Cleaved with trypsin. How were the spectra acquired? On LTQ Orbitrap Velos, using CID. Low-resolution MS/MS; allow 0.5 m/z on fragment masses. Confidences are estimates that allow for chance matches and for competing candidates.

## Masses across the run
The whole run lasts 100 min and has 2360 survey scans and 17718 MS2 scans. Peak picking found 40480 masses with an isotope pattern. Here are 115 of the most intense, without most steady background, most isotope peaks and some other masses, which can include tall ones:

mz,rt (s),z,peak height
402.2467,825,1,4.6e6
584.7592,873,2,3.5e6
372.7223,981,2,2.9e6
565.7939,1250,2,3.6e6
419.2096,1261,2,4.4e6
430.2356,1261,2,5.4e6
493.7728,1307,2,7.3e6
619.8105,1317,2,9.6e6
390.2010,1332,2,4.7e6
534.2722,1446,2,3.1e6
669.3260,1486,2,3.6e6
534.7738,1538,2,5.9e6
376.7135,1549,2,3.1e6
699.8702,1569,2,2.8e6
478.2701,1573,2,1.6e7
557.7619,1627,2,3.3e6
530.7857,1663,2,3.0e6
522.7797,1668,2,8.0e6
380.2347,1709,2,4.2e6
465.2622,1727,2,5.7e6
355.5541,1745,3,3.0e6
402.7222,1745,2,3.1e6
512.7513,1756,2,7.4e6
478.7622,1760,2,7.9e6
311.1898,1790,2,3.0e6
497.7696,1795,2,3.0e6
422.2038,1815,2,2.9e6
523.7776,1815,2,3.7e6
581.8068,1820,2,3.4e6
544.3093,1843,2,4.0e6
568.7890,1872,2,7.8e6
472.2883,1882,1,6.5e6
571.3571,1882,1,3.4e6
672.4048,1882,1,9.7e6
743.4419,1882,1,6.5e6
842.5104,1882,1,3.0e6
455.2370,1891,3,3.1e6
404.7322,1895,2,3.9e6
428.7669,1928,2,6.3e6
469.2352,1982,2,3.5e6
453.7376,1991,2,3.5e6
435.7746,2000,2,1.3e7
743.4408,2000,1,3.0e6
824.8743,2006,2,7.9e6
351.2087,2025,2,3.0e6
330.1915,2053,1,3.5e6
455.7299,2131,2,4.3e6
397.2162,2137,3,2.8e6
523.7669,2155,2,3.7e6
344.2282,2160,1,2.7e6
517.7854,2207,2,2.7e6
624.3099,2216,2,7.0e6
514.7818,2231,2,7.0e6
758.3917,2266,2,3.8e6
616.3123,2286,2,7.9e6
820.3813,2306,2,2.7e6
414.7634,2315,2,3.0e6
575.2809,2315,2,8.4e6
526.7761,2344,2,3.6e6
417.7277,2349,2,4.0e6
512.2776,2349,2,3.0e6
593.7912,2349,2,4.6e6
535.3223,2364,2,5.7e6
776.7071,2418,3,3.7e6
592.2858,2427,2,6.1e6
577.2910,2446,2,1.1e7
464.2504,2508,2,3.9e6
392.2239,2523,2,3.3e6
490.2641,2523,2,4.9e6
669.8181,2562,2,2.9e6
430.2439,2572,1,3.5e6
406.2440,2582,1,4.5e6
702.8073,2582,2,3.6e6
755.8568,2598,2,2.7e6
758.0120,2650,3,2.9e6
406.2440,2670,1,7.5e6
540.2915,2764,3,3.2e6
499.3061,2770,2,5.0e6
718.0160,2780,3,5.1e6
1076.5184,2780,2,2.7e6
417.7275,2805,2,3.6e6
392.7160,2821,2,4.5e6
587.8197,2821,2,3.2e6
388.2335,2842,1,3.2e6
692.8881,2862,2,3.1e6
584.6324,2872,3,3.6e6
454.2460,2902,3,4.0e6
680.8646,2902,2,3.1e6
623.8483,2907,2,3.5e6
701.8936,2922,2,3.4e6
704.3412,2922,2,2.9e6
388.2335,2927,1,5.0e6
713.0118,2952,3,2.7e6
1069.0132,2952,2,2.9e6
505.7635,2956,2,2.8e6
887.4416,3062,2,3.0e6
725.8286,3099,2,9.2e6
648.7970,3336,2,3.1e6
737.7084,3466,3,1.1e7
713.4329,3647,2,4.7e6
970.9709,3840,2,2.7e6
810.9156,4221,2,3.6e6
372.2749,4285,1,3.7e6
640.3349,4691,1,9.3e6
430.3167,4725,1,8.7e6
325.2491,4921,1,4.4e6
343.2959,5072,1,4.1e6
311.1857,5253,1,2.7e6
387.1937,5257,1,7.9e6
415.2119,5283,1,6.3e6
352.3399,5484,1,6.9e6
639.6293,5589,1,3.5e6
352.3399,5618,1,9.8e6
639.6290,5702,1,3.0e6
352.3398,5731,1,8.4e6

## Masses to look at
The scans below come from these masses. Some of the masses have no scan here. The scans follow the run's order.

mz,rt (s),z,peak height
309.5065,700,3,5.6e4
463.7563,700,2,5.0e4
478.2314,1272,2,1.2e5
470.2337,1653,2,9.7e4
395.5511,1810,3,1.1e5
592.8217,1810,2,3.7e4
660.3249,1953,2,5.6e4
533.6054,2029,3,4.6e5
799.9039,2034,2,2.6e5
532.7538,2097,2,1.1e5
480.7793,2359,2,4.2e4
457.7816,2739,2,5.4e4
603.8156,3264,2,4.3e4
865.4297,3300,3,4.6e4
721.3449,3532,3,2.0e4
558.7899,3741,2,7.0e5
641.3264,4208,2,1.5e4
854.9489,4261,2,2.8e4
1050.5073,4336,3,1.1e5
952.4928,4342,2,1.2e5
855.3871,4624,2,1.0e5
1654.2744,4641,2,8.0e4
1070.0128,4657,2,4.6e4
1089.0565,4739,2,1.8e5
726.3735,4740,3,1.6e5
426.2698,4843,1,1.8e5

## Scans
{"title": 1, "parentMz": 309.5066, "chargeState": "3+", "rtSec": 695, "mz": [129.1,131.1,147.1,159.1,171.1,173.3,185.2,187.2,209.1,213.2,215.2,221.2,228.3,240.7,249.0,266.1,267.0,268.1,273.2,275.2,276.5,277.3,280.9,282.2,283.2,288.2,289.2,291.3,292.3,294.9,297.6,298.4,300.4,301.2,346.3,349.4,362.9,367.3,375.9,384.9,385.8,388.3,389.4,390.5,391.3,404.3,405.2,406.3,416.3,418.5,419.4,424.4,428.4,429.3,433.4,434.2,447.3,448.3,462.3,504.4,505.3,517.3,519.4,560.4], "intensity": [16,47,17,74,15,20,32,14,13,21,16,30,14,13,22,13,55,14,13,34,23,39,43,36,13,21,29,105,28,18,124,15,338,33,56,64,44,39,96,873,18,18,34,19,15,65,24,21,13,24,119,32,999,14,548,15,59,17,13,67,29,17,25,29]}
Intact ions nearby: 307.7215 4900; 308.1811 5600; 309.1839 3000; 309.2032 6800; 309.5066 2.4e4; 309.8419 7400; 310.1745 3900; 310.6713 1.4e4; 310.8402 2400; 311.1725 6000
Fragment ions:
131.1 → a2
159.1 → b2
275.2 → y3
291.3 → b6++
346.3 → y4
367.3 → b4
375.9 → y8-H2O++
384.9 → y8++
419.4 → y9-H2O++
428.4 → y9++
447.3 → y5
448.3 → y5 M+1
560.4 → y6
Putative peptide: ASAHLTAGAK
Reliability: near certain, 99%

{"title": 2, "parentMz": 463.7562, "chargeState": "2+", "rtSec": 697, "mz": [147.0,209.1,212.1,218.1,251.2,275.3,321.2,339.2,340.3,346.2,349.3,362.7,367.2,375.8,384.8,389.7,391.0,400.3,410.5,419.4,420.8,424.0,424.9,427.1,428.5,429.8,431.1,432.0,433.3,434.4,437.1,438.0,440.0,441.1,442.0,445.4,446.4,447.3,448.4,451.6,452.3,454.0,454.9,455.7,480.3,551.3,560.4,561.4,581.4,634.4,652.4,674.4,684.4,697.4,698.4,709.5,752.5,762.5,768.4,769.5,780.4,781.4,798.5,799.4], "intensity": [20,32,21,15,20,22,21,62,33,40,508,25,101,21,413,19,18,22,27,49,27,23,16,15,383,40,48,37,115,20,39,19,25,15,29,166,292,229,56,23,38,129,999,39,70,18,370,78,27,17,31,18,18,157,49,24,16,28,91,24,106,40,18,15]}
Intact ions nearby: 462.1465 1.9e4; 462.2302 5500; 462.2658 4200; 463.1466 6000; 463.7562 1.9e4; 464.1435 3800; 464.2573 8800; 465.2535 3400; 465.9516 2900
Same neutral mass as scan 1, in a different charge state and at about the same time. Shared peaks include scan 1's b4, y3, y4, y5, y6, y8++ and y9++.
Fragment ions:
147.0 → y1
212.1 → b3-H2O
275.3 → y3
339.2 → a4
346.2 → y4
349.3 → y7++
367.2 → b4
384.8 → y8++
428.5 → y9++
447.3 → y5
448.4 → y5 M+1
452.3 → a5
454.9 → prec-H2O++
480.3 → b5
560.4 → y6
561.4 → y6 M+1
581.4 → b6
634.4 → b7-H2O
652.4 → b7
697.4 → y7
698.4 → y7 M+1
709.5 → b8
762.5 → b9-H2O
768.4 → y8
769.5 → y8 M+1
780.4 → b9
781.4 → b9 M+1
Putative peptide: ASAHLTAGAK
Reliability: near certain, 99%

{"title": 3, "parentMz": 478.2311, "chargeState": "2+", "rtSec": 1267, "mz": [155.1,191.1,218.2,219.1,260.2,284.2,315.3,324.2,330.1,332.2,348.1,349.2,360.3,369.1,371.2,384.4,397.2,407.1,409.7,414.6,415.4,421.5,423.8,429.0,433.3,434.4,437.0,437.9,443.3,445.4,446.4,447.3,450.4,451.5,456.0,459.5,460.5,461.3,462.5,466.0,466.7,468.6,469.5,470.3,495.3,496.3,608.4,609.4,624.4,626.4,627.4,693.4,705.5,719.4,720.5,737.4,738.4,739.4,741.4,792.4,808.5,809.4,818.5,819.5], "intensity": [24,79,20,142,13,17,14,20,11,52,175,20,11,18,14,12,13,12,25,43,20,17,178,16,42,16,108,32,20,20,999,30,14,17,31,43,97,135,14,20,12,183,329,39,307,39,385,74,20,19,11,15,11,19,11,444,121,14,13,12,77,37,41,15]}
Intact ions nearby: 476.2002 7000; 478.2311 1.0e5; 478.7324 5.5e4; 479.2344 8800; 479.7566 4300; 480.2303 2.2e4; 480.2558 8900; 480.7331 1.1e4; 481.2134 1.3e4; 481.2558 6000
Fragment ions:
191.1 → a2
218.2 → y2
219.1 → b2
332.2 → y3
348.1 → b3
433.3 → a4
461.3 → b4
462.5 → b4 M+1
469.5 → prec-H2O++
495.3 → y4
496.3 → y4 M+1
608.4 → y5
609.4 → y5 M+1
624.4 → b5
737.4 → y6
808.5 → y7
809.4 → b7
Putative peptide: M(ox)AEIYNAK
Reliability: near certain, 99%

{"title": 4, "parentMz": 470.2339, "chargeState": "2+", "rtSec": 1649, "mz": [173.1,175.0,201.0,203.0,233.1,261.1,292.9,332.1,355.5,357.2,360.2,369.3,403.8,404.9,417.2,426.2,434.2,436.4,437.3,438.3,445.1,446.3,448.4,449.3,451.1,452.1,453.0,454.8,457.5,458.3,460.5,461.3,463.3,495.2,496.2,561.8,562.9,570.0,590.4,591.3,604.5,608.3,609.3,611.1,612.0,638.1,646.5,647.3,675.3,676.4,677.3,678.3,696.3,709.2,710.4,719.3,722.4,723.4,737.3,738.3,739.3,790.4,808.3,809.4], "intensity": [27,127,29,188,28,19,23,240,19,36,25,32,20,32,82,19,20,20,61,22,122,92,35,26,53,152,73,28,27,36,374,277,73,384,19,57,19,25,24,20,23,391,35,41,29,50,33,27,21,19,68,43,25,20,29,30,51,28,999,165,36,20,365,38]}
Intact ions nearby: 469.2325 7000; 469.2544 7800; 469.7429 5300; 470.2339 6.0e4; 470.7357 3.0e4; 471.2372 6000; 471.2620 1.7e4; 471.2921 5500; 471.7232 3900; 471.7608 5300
Compared with scan 3, this peptide measures about 15.99 Da lighter. Shared peaks include that scan's y4, y5, y6 and y7. Shifted by that mass: scan 3's b2 to 203.0, b4 to 445.1.
Fragment ions:
175.0 → a2
201.0 → y2-NH3
203.0 → b2
332.1 → b3 or y3
417.2 → a4
445.1 → b4
495.2 → y4
496.2 → y4 M+1
608.3 → y5
609.3 → y5 M+1
719.3 → y6-H2O
722.4 → b6
723.4 → b6 M+1
737.3 → y6
738.3 → y6 M+1
790.4 → y7-H2O
808.3 → y7
809.4 → y7 M+1
Putative peptide: MAEIYNAK
Reliability: near certain, 99%

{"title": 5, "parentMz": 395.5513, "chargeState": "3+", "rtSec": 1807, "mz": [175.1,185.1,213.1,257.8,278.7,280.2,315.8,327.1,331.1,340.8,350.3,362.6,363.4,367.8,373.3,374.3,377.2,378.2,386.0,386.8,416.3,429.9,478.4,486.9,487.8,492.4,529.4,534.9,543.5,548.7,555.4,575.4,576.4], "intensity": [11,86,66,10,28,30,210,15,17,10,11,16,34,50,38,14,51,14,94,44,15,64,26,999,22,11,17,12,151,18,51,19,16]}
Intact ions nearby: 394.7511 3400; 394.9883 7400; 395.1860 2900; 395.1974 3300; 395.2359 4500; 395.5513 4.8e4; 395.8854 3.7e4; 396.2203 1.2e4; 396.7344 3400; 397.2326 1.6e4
Fragment ions:
185.1 → a2
213.1 → b2
315.8 → y5++
373.3 → y6++
429.9 → y7++
486.9 → y8++
543.5 → y9++
555.4 → b5
Putative peptide: VLNIDPSDRR
Reliability: near certain, 99%

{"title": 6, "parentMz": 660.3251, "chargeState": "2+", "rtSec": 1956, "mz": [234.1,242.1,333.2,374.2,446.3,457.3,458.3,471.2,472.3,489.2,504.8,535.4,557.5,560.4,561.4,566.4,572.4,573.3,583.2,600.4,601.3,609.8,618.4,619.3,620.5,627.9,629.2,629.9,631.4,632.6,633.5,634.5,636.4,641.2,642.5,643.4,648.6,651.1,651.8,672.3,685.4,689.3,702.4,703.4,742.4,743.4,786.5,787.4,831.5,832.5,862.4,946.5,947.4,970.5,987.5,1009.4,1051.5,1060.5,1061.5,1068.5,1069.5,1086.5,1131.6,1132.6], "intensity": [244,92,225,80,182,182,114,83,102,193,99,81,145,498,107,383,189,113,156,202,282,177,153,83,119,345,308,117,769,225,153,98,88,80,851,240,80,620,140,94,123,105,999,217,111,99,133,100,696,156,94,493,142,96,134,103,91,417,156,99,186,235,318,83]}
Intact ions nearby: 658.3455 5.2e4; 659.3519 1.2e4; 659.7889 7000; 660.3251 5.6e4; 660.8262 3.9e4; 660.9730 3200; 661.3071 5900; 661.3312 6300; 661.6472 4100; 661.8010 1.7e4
Fragment ions:
234.1 → y2
242.1 → b3-H2O
333.2 → y3
374.2 → b4
446.3 → y4
471.2 → b5-H2O
472.3 → b5-NH3
489.2 → b5
560.4 → y5
561.4 → y5 M+1
566.4 → y11++
601.3 → b6-NH3
609.8 → y12++
618.4 → b6
619.3 → b6 M+1
631.4 → y6
632.6 → y6 M+1
651.1 → prec-H2O++
672.3 → b7-NH3
685.4 → y7-NH3
689.3 → b7
702.4 → y7
703.4 → y7 M+1
742.4 → b8-H2O
831.5 → y8
832.5 → y8 M+1
946.5 → y9
947.4 → y9 M+1
970.5 → b10-NH3
987.5 → b10
1060.5 → y10
1061.5 → y10 M+1
1068.5 → b11-H2O
1069.5 → b11-NH3
1086.5 → b11
1131.6 → y11
1132.6 → y11 M+1
Putative peptide: TSANDEAANLVSK
Reliability: near certain, 99%

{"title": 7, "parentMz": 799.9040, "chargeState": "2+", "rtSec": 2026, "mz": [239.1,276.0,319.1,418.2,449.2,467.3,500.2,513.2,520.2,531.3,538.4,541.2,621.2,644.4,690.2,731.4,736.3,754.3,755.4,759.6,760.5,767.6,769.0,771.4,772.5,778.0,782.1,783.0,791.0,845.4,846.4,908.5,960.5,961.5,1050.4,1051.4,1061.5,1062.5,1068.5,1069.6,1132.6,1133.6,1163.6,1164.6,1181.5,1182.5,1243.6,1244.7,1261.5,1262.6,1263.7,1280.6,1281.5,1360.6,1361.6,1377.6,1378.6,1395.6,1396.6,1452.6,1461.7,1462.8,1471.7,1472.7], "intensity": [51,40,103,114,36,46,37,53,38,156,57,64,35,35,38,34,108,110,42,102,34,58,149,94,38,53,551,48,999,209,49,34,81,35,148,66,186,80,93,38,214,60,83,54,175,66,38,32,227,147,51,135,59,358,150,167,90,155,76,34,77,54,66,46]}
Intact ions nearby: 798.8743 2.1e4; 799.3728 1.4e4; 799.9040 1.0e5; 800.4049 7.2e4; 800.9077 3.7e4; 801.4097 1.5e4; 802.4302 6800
Fragment ions:
239.1 → b2
319.1 → y3
418.2 → y4
449.2 → b4-H2O
467.3 → b4
513.2 → y5-H2O
520.2 → b5-H2O
531.3 → y5
621.2 → b6-H2O
644.4 → y6
736.3 → b7-H2O
754.3 → b7
755.4 → b7 M+1
791.0 → prec-H2O++
845.4 → y8
846.4 → y8 M+1
960.5 → y9
961.5 → y9 M+1
1050.4 → b10-H2O
1061.5 → y10
1062.5 → y10 M+1
1068.5 → b10
1069.6 → b10 M+1
1132.6 → y11
1133.6 → y11 M+1
1163.6 → b11-H2O
1181.5 → b11
1182.5 → b11 M+1
1243.6 → y12-H2O
1244.7 → y12-H2O M+1
1261.5 → y12
1280.6 → b12
1281.5 → b12 M+1
1360.6 → y13
1361.6 → y13 M+1
1377.6 → b13-H2O
1395.6 → b13
1396.6 → b13 M+1
1452.6 → b14
1461.7 → y14
1462.8 → y14 M+1
Putative peptide: HTVEATDNSIIVDGK
Reliability: near certain, 99%

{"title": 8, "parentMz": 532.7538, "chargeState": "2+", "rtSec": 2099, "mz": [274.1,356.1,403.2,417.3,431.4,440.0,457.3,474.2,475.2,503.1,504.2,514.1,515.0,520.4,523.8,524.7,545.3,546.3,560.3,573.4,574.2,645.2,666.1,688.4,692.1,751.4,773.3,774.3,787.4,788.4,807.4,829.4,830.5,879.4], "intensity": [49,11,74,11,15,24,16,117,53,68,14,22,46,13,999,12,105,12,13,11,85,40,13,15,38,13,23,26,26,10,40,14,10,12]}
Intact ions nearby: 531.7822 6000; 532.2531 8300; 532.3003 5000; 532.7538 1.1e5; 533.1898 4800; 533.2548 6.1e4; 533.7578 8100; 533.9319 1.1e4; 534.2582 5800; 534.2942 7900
Fragment ions:
274.1 → y2
403.2 → y3
474.2 → y4
503.1 → b4-NH3
504.2 → b4-NH3 M+1
523.8 → prec-H2O++
545.3 → y5
546.3 → y5 M+1
574.2 → b5-NH3
645.2 → b6-NH3
773.3 → b7-H2O
774.3 → b7-NH3
807.4 → y7
Putative peptide: QEDFAAEVR
Reliability: near certain, 99%

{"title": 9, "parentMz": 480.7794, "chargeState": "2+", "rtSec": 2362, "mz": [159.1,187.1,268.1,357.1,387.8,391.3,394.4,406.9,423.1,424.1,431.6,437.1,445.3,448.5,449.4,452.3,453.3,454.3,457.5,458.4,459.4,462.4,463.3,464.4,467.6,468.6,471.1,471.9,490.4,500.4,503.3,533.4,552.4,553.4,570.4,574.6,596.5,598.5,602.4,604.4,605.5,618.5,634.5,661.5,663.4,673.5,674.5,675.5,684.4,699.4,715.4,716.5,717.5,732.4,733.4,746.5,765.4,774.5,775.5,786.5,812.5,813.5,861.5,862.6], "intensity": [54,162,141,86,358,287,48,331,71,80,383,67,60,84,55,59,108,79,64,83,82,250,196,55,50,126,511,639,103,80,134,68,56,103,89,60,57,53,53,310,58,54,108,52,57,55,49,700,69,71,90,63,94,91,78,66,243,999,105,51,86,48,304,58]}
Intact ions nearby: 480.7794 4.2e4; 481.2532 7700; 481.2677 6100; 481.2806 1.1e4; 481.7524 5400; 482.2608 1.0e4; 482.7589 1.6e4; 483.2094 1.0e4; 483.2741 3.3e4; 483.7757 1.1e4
Fragment ions:
187.1 → b2
268.1 → b3-H2O
387.8 → y7++
391.3 → y3
431.6 → y8++
453.3 → b5-H2O
471.9 → prec-H2O++
490.4 → y4
552.4 → b6-H2O
553.4 → b6-NH3
570.4 → b6
604.4 → y5
605.5 → y5 M+1
675.5 → y6
774.5 → y7
775.5 → y7 M+1
786.5 → a8
861.5 → y8
862.6 → y8 M+1
Putative peptide: VSVANVPFK
Reliability: near certain, 99%

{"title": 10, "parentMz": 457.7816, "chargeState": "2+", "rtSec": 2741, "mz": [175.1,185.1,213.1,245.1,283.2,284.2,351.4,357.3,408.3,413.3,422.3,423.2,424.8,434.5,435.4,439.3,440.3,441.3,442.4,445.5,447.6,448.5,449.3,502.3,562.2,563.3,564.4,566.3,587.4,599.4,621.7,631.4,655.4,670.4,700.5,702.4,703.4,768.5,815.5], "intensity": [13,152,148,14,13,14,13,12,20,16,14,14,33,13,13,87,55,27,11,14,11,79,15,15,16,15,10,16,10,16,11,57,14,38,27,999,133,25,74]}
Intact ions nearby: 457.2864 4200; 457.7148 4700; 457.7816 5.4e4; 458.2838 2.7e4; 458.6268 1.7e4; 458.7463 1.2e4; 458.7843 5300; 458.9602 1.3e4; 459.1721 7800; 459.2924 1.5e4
Fragment ions:
185.1 → a2
213.1 → b2
631.4 → y5
702.4 → y6
703.4 → y6 M+1
768.5 → b7
Putative peptide: IVAEELIK
Reliability: near certain, 98%

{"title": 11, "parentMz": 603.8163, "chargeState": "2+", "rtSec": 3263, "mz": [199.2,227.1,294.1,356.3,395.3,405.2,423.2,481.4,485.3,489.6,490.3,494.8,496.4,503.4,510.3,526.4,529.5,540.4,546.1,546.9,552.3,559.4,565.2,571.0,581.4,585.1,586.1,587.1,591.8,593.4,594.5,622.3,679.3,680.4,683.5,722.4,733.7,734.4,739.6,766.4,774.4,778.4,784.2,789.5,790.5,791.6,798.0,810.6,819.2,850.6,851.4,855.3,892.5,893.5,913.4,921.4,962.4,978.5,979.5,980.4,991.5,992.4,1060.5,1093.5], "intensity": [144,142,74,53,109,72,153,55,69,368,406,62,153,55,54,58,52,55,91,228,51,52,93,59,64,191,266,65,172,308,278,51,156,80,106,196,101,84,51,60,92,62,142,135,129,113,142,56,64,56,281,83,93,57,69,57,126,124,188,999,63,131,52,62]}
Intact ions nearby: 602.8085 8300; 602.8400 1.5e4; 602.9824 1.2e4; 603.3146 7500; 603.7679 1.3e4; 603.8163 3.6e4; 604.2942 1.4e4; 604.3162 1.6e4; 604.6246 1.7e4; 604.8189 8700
Fragment ions:
199.2 → a2
227.1 → b2
294.1 → y2
356.3 → b3
405.2 → y3-H2O
423.2 → y3
485.3 → b4
593.4 → y5
722.4 → y6
766.4 → b7-H2O
851.4 → y7
913.4 → b8
962.4 → y8-H2O
980.4 → y8
1060.5 → b9
1093.5 → y9
Putative peptide: LLEEEGIEFK
Reliability: near certain, 99%

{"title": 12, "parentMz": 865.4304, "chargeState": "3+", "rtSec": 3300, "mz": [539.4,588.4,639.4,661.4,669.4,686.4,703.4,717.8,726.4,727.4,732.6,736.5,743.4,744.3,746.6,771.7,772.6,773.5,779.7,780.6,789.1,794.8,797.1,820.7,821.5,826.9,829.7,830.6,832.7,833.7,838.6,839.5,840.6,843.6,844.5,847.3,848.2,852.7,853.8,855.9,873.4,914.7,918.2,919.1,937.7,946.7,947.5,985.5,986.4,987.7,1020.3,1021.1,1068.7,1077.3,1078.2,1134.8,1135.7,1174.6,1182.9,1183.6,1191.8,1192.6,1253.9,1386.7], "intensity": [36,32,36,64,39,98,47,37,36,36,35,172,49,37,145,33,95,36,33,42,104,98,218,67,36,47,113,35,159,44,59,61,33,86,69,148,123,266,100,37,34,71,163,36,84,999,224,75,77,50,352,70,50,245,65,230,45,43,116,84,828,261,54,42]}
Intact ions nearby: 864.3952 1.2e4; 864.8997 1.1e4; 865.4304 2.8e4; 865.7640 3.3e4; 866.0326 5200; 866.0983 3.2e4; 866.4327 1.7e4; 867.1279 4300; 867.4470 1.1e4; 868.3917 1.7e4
Fragment ions:
661.4 → y12++
686.4 → b6-NH3
703.4 → b6
736.5 → y7
743.4 → b7-NH3
746.6 → y14++
794.8 → y22+++
797.1 → y15++
832.7 → y23+++
852.7 → b16-H2O++ or y16-H2O++
918.2 → y17++
937.7 → y18-H2O++
946.7 → y18++
985.5 → b9-NH3
1020.3 → y19++
1077.3 → y20++
1134.8 → y21++
1174.6 → y11
1191.8 → y22++
Putative peptide: VLNDNFGIETGLM(ox)TTVHSTTATQK
Reliability: near certain, 99%

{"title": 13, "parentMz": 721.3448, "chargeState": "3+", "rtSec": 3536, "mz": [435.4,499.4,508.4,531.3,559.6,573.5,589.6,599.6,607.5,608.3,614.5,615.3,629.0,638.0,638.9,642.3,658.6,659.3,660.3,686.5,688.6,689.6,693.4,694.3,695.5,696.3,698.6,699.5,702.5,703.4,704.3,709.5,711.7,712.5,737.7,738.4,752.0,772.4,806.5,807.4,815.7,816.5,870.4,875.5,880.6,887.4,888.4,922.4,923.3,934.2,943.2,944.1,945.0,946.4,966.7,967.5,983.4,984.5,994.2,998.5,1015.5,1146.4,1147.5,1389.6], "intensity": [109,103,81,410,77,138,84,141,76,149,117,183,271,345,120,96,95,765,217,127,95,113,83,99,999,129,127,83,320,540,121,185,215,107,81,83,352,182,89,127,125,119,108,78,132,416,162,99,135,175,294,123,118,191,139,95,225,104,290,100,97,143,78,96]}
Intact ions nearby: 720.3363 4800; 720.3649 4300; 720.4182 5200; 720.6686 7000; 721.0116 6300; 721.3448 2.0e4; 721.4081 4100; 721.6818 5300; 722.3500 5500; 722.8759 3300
Fragment ions:
508.4 → y8++
531.3 → y4
629.0 → b10-H2O++ or y15+++
638.0 → b10++
642.3 → y5-NH3
659.3 → y5
660.3 → y5 M+1
695.5 → b11++
752.0 → b12++
772.4 → y6
870.4 → b7
880.6 → b14++
887.4 → y7
888.4 → y7 M+1
943.2 → y15++
983.4 → b8
984.5 → b8 M+1
994.2 → b16++
998.5 → y8-NH3
1015.5 → y8
1389.6 → b11
Putative peptide: YLEDHPDIYQDIQEQVR at M+1
Reliability: near certain, 99%

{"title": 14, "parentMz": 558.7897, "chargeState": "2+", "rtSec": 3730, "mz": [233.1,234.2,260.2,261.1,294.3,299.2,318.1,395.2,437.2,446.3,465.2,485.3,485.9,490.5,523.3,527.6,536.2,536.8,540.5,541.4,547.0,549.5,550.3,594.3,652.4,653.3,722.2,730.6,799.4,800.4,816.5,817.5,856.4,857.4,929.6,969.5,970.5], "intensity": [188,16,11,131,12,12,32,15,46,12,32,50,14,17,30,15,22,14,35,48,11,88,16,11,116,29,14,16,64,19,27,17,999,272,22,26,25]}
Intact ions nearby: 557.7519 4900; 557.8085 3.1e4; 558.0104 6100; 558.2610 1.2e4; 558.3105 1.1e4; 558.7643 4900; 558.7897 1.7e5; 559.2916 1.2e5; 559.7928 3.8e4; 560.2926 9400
Fragment ions:
233.1 → a2
261.1 → b2
318.1 → b3
395.2 → y3
437.2 → a4
465.2 → b4
523.3 → y4
549.5 → prec-H2O++
594.3 → b5
652.4 → y5
653.3 → y5 M+1
799.4 → y6
800.4 → y6 M+1
856.4 → y7
857.4 → y7 M+1
970.5 → b8
Putative peptide: LFGM(ox)EKFTK
Reliability: likely, 80%

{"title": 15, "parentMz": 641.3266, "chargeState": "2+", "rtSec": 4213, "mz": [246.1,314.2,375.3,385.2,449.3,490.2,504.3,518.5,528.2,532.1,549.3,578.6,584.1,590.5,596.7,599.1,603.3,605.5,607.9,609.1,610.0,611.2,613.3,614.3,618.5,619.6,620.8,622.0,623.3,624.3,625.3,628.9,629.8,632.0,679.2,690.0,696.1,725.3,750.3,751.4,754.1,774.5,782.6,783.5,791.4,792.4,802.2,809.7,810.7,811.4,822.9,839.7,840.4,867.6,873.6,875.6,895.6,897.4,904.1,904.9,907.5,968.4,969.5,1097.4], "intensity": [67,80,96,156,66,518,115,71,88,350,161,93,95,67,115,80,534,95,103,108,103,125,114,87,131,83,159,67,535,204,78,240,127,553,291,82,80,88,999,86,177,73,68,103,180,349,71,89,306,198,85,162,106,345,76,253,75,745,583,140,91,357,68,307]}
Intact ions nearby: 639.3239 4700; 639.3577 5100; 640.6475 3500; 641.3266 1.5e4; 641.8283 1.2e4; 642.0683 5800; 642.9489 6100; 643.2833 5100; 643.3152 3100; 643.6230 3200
Fragment ions:
246.1 → y2
314.2 → b3
375.3 → y3
385.2 → b4
449.3 → y7++
490.2 → y4
532.1 → b5
549.3 → y9++
603.3 → y5
632.0 → prec-H2O++
679.2 → b6
750.3 → y6
751.4 → y6 M+1
774.5 → b7-H2O
792.4 → b7
897.4 → y7
907.5 → b8
968.4 → y8
969.5 → y8 M+1
1097.4 → y9
Putative peptide: ALEAFFLDEAR
Reliability: near certain, 99%

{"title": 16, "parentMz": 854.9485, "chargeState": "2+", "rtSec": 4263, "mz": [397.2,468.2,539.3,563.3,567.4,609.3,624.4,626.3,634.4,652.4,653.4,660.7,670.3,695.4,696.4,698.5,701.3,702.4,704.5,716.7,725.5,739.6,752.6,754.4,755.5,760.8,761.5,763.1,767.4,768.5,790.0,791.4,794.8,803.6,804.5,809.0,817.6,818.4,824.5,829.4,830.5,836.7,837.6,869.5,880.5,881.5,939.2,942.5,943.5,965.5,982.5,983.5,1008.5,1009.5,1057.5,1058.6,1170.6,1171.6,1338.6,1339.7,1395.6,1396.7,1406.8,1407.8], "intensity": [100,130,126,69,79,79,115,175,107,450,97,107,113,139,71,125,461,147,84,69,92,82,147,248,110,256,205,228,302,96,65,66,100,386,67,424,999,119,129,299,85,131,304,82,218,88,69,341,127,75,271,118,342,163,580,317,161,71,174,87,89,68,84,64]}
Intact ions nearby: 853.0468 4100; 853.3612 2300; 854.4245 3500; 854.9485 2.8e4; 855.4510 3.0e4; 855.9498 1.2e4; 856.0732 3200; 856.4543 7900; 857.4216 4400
Fragment ions:
468.2 → b5
539.3 → b6
624.4 → a7
634.4 → b7-H2O
652.4 → b7
653.4 → b7 M+1
698.5 → y13++
701.3 → y6
702.4 → y6 M+1
763.1 → y14++
767.4 → b8
768.5 → b8 M+1
817.6 → b15++
829.4 → y7
830.5 → y7 M+1
880.5 → b9
881.5 → b9 M+1
942.5 → y8
943.5 → y8 M+1
1008.5 → b10
1009.5 → b10 M+1
1057.5 → y9
1058.6 → y9 M+1
1170.6 → y10
1171.6 → y10 M+1
1338.6 → y12
1339.7 → y12 M+1
1395.6 → y13
1396.7 → y13 M+1
1406.8 → b13
1407.8 → b13 M+1
Putative peptide: LAEGPAIDLKPWDNIG
Reliability: near certain, 99%

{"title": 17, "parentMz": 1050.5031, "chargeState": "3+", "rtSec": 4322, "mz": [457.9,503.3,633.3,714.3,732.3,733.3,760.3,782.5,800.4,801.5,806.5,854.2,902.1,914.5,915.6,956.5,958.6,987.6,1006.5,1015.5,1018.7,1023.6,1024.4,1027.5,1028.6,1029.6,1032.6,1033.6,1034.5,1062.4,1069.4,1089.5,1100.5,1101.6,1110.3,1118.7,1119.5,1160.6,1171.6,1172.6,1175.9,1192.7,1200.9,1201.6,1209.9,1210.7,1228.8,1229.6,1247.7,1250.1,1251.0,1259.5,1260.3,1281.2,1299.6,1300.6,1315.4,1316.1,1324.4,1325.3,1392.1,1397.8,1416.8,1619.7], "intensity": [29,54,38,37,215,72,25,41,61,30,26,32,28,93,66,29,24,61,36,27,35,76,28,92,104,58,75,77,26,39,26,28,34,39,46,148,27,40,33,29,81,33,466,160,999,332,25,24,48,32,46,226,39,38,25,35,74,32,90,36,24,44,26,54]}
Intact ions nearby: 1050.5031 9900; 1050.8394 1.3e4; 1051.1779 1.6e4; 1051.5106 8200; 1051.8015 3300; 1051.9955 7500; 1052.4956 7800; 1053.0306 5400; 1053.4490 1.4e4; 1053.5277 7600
Fragment ions:
503.3 → y5
633.3 → b6
714.3 → b7-H2O
732.3 → b7
733.3 → b7 M+1
782.5 → y8-H2O
800.4 → y8
801.5 → y8 M+1
914.5 → y9
915.6 → y9 M+1
1027.5 → y10
1118.7 → b21++
1175.9 → b22++
1200.9 → y23-H2O++ or y23-NH3++
1209.9 → y23++
1247.7 → y12
1259.5 → y24++
1299.6 → b12
1324.4 → b25++
Putative peptide: AADVFEVPNDQLGQM(ox)AEAGYINPLSPSATK
Reliability: very likely, 90%

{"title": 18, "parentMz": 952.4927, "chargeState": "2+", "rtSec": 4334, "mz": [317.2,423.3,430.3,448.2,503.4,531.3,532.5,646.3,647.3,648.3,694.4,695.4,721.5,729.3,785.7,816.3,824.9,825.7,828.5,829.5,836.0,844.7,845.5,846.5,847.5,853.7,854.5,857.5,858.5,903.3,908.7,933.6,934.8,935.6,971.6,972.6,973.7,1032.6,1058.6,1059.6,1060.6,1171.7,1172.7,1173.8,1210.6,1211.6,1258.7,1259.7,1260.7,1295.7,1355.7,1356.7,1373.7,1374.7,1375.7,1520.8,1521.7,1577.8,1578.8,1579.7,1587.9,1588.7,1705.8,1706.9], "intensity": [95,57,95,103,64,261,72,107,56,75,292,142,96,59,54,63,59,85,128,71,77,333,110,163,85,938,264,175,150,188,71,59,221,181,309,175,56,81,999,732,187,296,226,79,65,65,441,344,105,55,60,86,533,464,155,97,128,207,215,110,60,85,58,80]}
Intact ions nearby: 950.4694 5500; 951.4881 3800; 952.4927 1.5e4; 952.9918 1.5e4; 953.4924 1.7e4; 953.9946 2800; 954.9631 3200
Fragment ions:
317.2 → y3
430.3 → y4
503.4 → a6
531.3 → b6 or y5
646.3 → b7
647.3 → b7 M+1
694.4 → y6
695.4 → y6 M+1
824.9 → y15++
828.5 → b9-H2O
844.7 → y16-H2O++
846.5 → b9
847.5 → b9 M+1
853.7 → y16++
857.5 → y7
903.3 → y17++
933.6 → b10
971.6 → y8
972.6 → y8 M+1
1058.6 → y9
1059.6 → y9 M+1
1171.7 → y10
1172.7 → y10 M+1
1210.6 → b12
1258.7 → y11
1259.7 → y11 M+1
1356.7 → y12-NH3 or b13-NH3
1373.7 → y12
1374.7 → y12 M+1
1520.8 → y13
1577.8 → y14
1578.8 → y14 M+1
1587.9 → b15
1705.8 → y16
Putative peptide: VVGAGFDSLSNYYTLGLK
Reliability: near certain, 99%

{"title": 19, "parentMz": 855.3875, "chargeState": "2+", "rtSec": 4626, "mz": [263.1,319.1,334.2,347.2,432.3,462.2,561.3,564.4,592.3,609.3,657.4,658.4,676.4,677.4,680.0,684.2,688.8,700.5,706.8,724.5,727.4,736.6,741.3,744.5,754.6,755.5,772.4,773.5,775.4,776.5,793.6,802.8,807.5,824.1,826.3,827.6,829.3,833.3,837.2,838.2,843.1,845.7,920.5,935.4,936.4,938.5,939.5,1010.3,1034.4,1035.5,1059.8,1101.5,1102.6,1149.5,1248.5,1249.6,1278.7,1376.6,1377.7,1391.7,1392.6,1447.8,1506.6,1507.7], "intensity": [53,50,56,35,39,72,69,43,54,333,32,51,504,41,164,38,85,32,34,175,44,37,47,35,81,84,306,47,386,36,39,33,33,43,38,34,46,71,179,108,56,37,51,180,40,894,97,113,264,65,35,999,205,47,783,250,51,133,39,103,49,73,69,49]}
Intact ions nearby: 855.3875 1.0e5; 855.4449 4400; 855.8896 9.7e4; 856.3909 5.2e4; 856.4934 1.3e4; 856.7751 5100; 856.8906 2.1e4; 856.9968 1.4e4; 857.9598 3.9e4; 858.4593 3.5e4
Fragment ions:
263.1 → b2
319.1 → y3
334.2 → b3
432.3 → y4
462.2 → b4
561.3 → y5
592.3 → b5-NH3
609.3 → b5
676.4 → y6
677.4 → y6 M+1
680.0 → y11-H2O++
688.8 → y11++
724.5 → y12++
744.5 → a6
755.5 → b6-NH3
772.4 → b6
773.5 → b6 M+1
775.4 → y7
776.5 → y7 M+1
920.5 → y8-H2O
935.4 → b7
936.4 → b7 M+1
938.5 → y8
939.5 → y8 M+1
1034.4 → b8
1035.5 → b8 M+1
1101.5 → y9
1102.6 → y9 M+1
1149.5 → b9
1248.5 → y10
1249.6 → y10 M+1
1278.7 → b10
1376.6 → y11
1377.7 → y11 M+1
1391.7 → b11
1392.6 → b11 M+1
1447.8 → y12
1506.6 → b12
1507.7 → b12 M+1
Putative peptide: DFAQFYYVDELDGK
Reliability: near certain, 99%

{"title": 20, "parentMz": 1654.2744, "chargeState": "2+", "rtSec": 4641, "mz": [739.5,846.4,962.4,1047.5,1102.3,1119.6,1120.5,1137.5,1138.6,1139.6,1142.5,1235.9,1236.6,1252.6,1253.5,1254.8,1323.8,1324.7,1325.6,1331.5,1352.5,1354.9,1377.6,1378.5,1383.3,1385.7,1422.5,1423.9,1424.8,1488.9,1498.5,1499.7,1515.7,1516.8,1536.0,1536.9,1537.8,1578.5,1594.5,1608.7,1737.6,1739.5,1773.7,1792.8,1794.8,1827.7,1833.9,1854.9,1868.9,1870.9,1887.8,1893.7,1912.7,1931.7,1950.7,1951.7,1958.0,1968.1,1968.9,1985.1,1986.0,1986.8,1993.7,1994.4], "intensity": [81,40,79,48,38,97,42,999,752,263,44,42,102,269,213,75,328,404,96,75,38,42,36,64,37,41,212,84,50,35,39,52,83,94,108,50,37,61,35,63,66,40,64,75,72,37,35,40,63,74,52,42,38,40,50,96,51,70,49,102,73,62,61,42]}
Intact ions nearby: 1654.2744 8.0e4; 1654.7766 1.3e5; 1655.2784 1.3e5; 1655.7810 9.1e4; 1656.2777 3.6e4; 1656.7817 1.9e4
Fragment ions:
739.5 → y6
1119.6 → y10-H2O
1137.5 → y10
1138.6 → y10 M+1
1252.6 → y11
1253.5 → y11 M+1
1323.8 → y12
1324.7 → a11
1352.5 → b11
1422.5 → y13
1498.5 → b12-NH3
1515.7 → b12
1516.8 → b12 M+1
1536.0 → y14
1536.9 → y14 M+1
1792.8 → y16
1868.9 → b15-NH3
1985.1 → b16
1986.0 → b16 M+1
Putative peptide: FLLYTNENQDNYQELVADPSTITDSNFR
Reliability: very likely, 90%

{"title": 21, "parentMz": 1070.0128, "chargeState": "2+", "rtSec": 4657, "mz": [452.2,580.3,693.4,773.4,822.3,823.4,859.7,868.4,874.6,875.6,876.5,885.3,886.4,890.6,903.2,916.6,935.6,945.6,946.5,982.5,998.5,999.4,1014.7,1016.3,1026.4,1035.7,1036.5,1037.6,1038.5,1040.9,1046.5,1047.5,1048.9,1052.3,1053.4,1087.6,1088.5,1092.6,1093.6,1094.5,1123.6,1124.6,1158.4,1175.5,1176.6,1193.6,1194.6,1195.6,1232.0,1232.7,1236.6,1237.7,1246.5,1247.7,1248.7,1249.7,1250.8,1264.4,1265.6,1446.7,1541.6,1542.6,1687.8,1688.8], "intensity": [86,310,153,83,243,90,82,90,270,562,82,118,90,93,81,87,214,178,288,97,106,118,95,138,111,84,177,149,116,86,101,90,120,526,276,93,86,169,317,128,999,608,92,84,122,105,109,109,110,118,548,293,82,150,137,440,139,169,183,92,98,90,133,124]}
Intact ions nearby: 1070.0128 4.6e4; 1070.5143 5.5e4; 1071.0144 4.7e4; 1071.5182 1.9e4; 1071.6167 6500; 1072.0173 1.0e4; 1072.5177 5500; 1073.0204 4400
Fragment ions:
452.2 → y3
580.3 → y4
693.4 → y5
822.3 → y6
823.4 → y6 M+1
885.3 → b9-H2O
903.2 → b9
935.6 → y7
998.5 → b10-H2O
999.4 → b10-NH3
1026.4 → y18++
1036.5 → y8
1037.6 → y8 M+1
1123.6 → y9
1124.6 → y9 M+1
1176.6 → a12
1236.6 → y10
1237.7 → y10 M+1
1446.7 → b14 or y12-H2O
1541.6 → b15-H2O
1542.6 → b15-H2O M+1
1687.8 → b16
1688.8 → b16 M+1
Putative peptide: SATDNADDIISTLELQYNR
Reliability: near certain, 99%

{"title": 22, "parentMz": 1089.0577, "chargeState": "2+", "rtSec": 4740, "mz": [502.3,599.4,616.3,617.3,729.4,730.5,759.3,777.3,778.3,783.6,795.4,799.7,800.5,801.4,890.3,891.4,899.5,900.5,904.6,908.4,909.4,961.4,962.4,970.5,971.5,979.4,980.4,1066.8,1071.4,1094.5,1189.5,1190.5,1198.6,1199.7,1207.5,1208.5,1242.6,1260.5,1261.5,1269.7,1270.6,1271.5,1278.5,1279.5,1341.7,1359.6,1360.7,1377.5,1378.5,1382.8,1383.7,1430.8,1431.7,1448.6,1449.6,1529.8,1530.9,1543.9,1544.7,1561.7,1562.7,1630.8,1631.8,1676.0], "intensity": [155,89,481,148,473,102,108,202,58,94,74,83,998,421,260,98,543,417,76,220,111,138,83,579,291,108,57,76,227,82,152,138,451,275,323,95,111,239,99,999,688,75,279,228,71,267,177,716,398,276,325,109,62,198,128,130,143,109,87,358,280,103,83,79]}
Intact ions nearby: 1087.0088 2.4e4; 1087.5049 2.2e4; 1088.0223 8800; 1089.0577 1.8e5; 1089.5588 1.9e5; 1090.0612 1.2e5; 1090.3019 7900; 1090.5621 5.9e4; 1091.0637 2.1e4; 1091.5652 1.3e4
Fragment ions:
502.3 → y5
616.3 → y6
617.3 → y6 M+1
729.4 → y7
730.5 → y7 M+1
777.3 → b8-H2O
778.3 → b8-H2O M+1
795.4 → b8
800.5 → y8
801.4 → y8 M+1
890.3 → b9-H2O
891.4 → b9-H2O M+1
899.5 → y9
908.4 → b9
909.4 → b9 M+1
961.4 → b10-H2O
962.4 → b10-H2O M+1
970.5 → y10
971.5 → y10 M+1
979.4 → b10
980.4 → b10 M+1
1094.5 → b11
1189.5 → b12-H2O
1190.5 → b12-H2O M+1
1198.6 → y12
1199.7 → y12 M+1
1207.5 → b12
1208.5 → b12 M+1
1260.5 → b13-H2O
1261.5 → b13-H2O M+1
1269.7 → y13
1270.6 → y13 M+1
1278.5 → b13
1279.5 → b13 M+1
1359.6 → b14-H2O
1360.7 → b14-H2O M+1
1377.5 → b14
1378.5 → b14 M+1
1382.8 → y14
1448.6 → b15
1449.6 → b15 M+1
1529.8 → y15
1530.9 → y15 M+1
1561.7 → b16
1562.7 → b16 M+1
1630.8 → y16
1631.8 → y16 M+1
Putative peptide: SGETGDTFIADLAVAINGGQLK
Reliability: near certain, 99%

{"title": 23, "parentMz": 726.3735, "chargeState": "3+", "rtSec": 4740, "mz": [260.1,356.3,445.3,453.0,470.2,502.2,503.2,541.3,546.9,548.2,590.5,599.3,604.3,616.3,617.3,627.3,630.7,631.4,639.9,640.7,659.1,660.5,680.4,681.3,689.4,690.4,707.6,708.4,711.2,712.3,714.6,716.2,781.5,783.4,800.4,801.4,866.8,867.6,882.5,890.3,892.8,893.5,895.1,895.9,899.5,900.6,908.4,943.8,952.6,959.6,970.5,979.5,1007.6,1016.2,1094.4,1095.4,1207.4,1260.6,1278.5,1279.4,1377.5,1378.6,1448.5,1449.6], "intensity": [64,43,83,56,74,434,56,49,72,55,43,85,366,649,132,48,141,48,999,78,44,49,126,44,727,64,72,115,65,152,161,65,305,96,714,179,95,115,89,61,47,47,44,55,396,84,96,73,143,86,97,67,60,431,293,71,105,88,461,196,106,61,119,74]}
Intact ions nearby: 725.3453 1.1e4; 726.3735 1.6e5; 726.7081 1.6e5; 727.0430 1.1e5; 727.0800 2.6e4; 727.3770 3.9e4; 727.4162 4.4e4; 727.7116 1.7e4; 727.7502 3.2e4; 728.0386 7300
Same neutral mass as scan 22, at another charge and at about the same time. Shared peaks include scan 22's b13, b14, b15, y5, y6, y8, y9 and y10.
Fragment ions:
260.1 → y2
445.3 → y4
502.2 → y5
503.2 → y5 M+1
548.2 → b11++
604.3 → b12++
616.3 → y6
617.3 → y6 M+1
630.7 → b13-H2O++
639.9 → b13++
680.4 → b14-H2O++
689.4 → b14++
712.3 → y7-NH3
781.5 → b16++
783.4 → y8-NH3
800.4 → y8
801.4 → y8 M+1
866.8 → b18++
890.3 → b9-H2O
899.5 → y9
900.6 → y9 M+1
908.4 → b9
952.6 → y19++
959.6 → b20++
970.5 → y10
979.5 → b10
1016.2 → b21++
1094.4 → b11
1095.4 → b11 M+1
1207.4 → b12
1260.6 → b13-H2O
1278.5 → b13
1279.4 → b13 M+1
1377.5 → b14
1378.6 → b14 M+1
1448.5 → b15
1449.6 → b15 M+1
Putative peptide: SGETGDTFIADLAVAINGGQLK
Reliability: near certain, 99%

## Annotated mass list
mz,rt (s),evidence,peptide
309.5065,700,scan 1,ASAHLTAGAK
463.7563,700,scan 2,ASAHLTAGAK
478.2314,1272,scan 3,M(ox)AEIYNAK
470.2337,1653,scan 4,MAEIYNAK
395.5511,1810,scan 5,VLNIDPSDRR
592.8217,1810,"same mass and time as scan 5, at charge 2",VLNIDPSDRR
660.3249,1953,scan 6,TSANDEAANLVSK
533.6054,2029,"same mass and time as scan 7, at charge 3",HTVEATDNSIIVDGK
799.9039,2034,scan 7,HTVEATDNSIIVDGK
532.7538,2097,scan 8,QEDFAAEVR
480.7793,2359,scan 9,VSVANVPFK
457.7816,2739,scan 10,IVAEELIK
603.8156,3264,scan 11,LLEEEGIEFK
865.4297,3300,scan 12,VLNDNFGIETGLM(ox)TTVHSTTATQK
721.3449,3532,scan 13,YLEDHPDIYQDIQEQVR at M+1
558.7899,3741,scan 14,LFGM(ox)EKFTK (uncertain)
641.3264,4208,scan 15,ALEAFFLDEAR
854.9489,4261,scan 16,LAEGPAIDLKPWDNIG
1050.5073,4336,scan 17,AADVFEVPNDQLGQM(ox)AEAGYINPLSPSATK
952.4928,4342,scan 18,VVGAGFDSLSNYYTLGLK
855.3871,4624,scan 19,DFAQFYYVDELDGK
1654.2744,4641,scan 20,FLLYTNENQDNYQELVADPSTITDSNFR
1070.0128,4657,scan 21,SATDNADDIISTLELQYNR
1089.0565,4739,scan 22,SGETGDTFIADLAVAINGGQLK
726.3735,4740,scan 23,SGETGDTFIADLAVAINGGQLK
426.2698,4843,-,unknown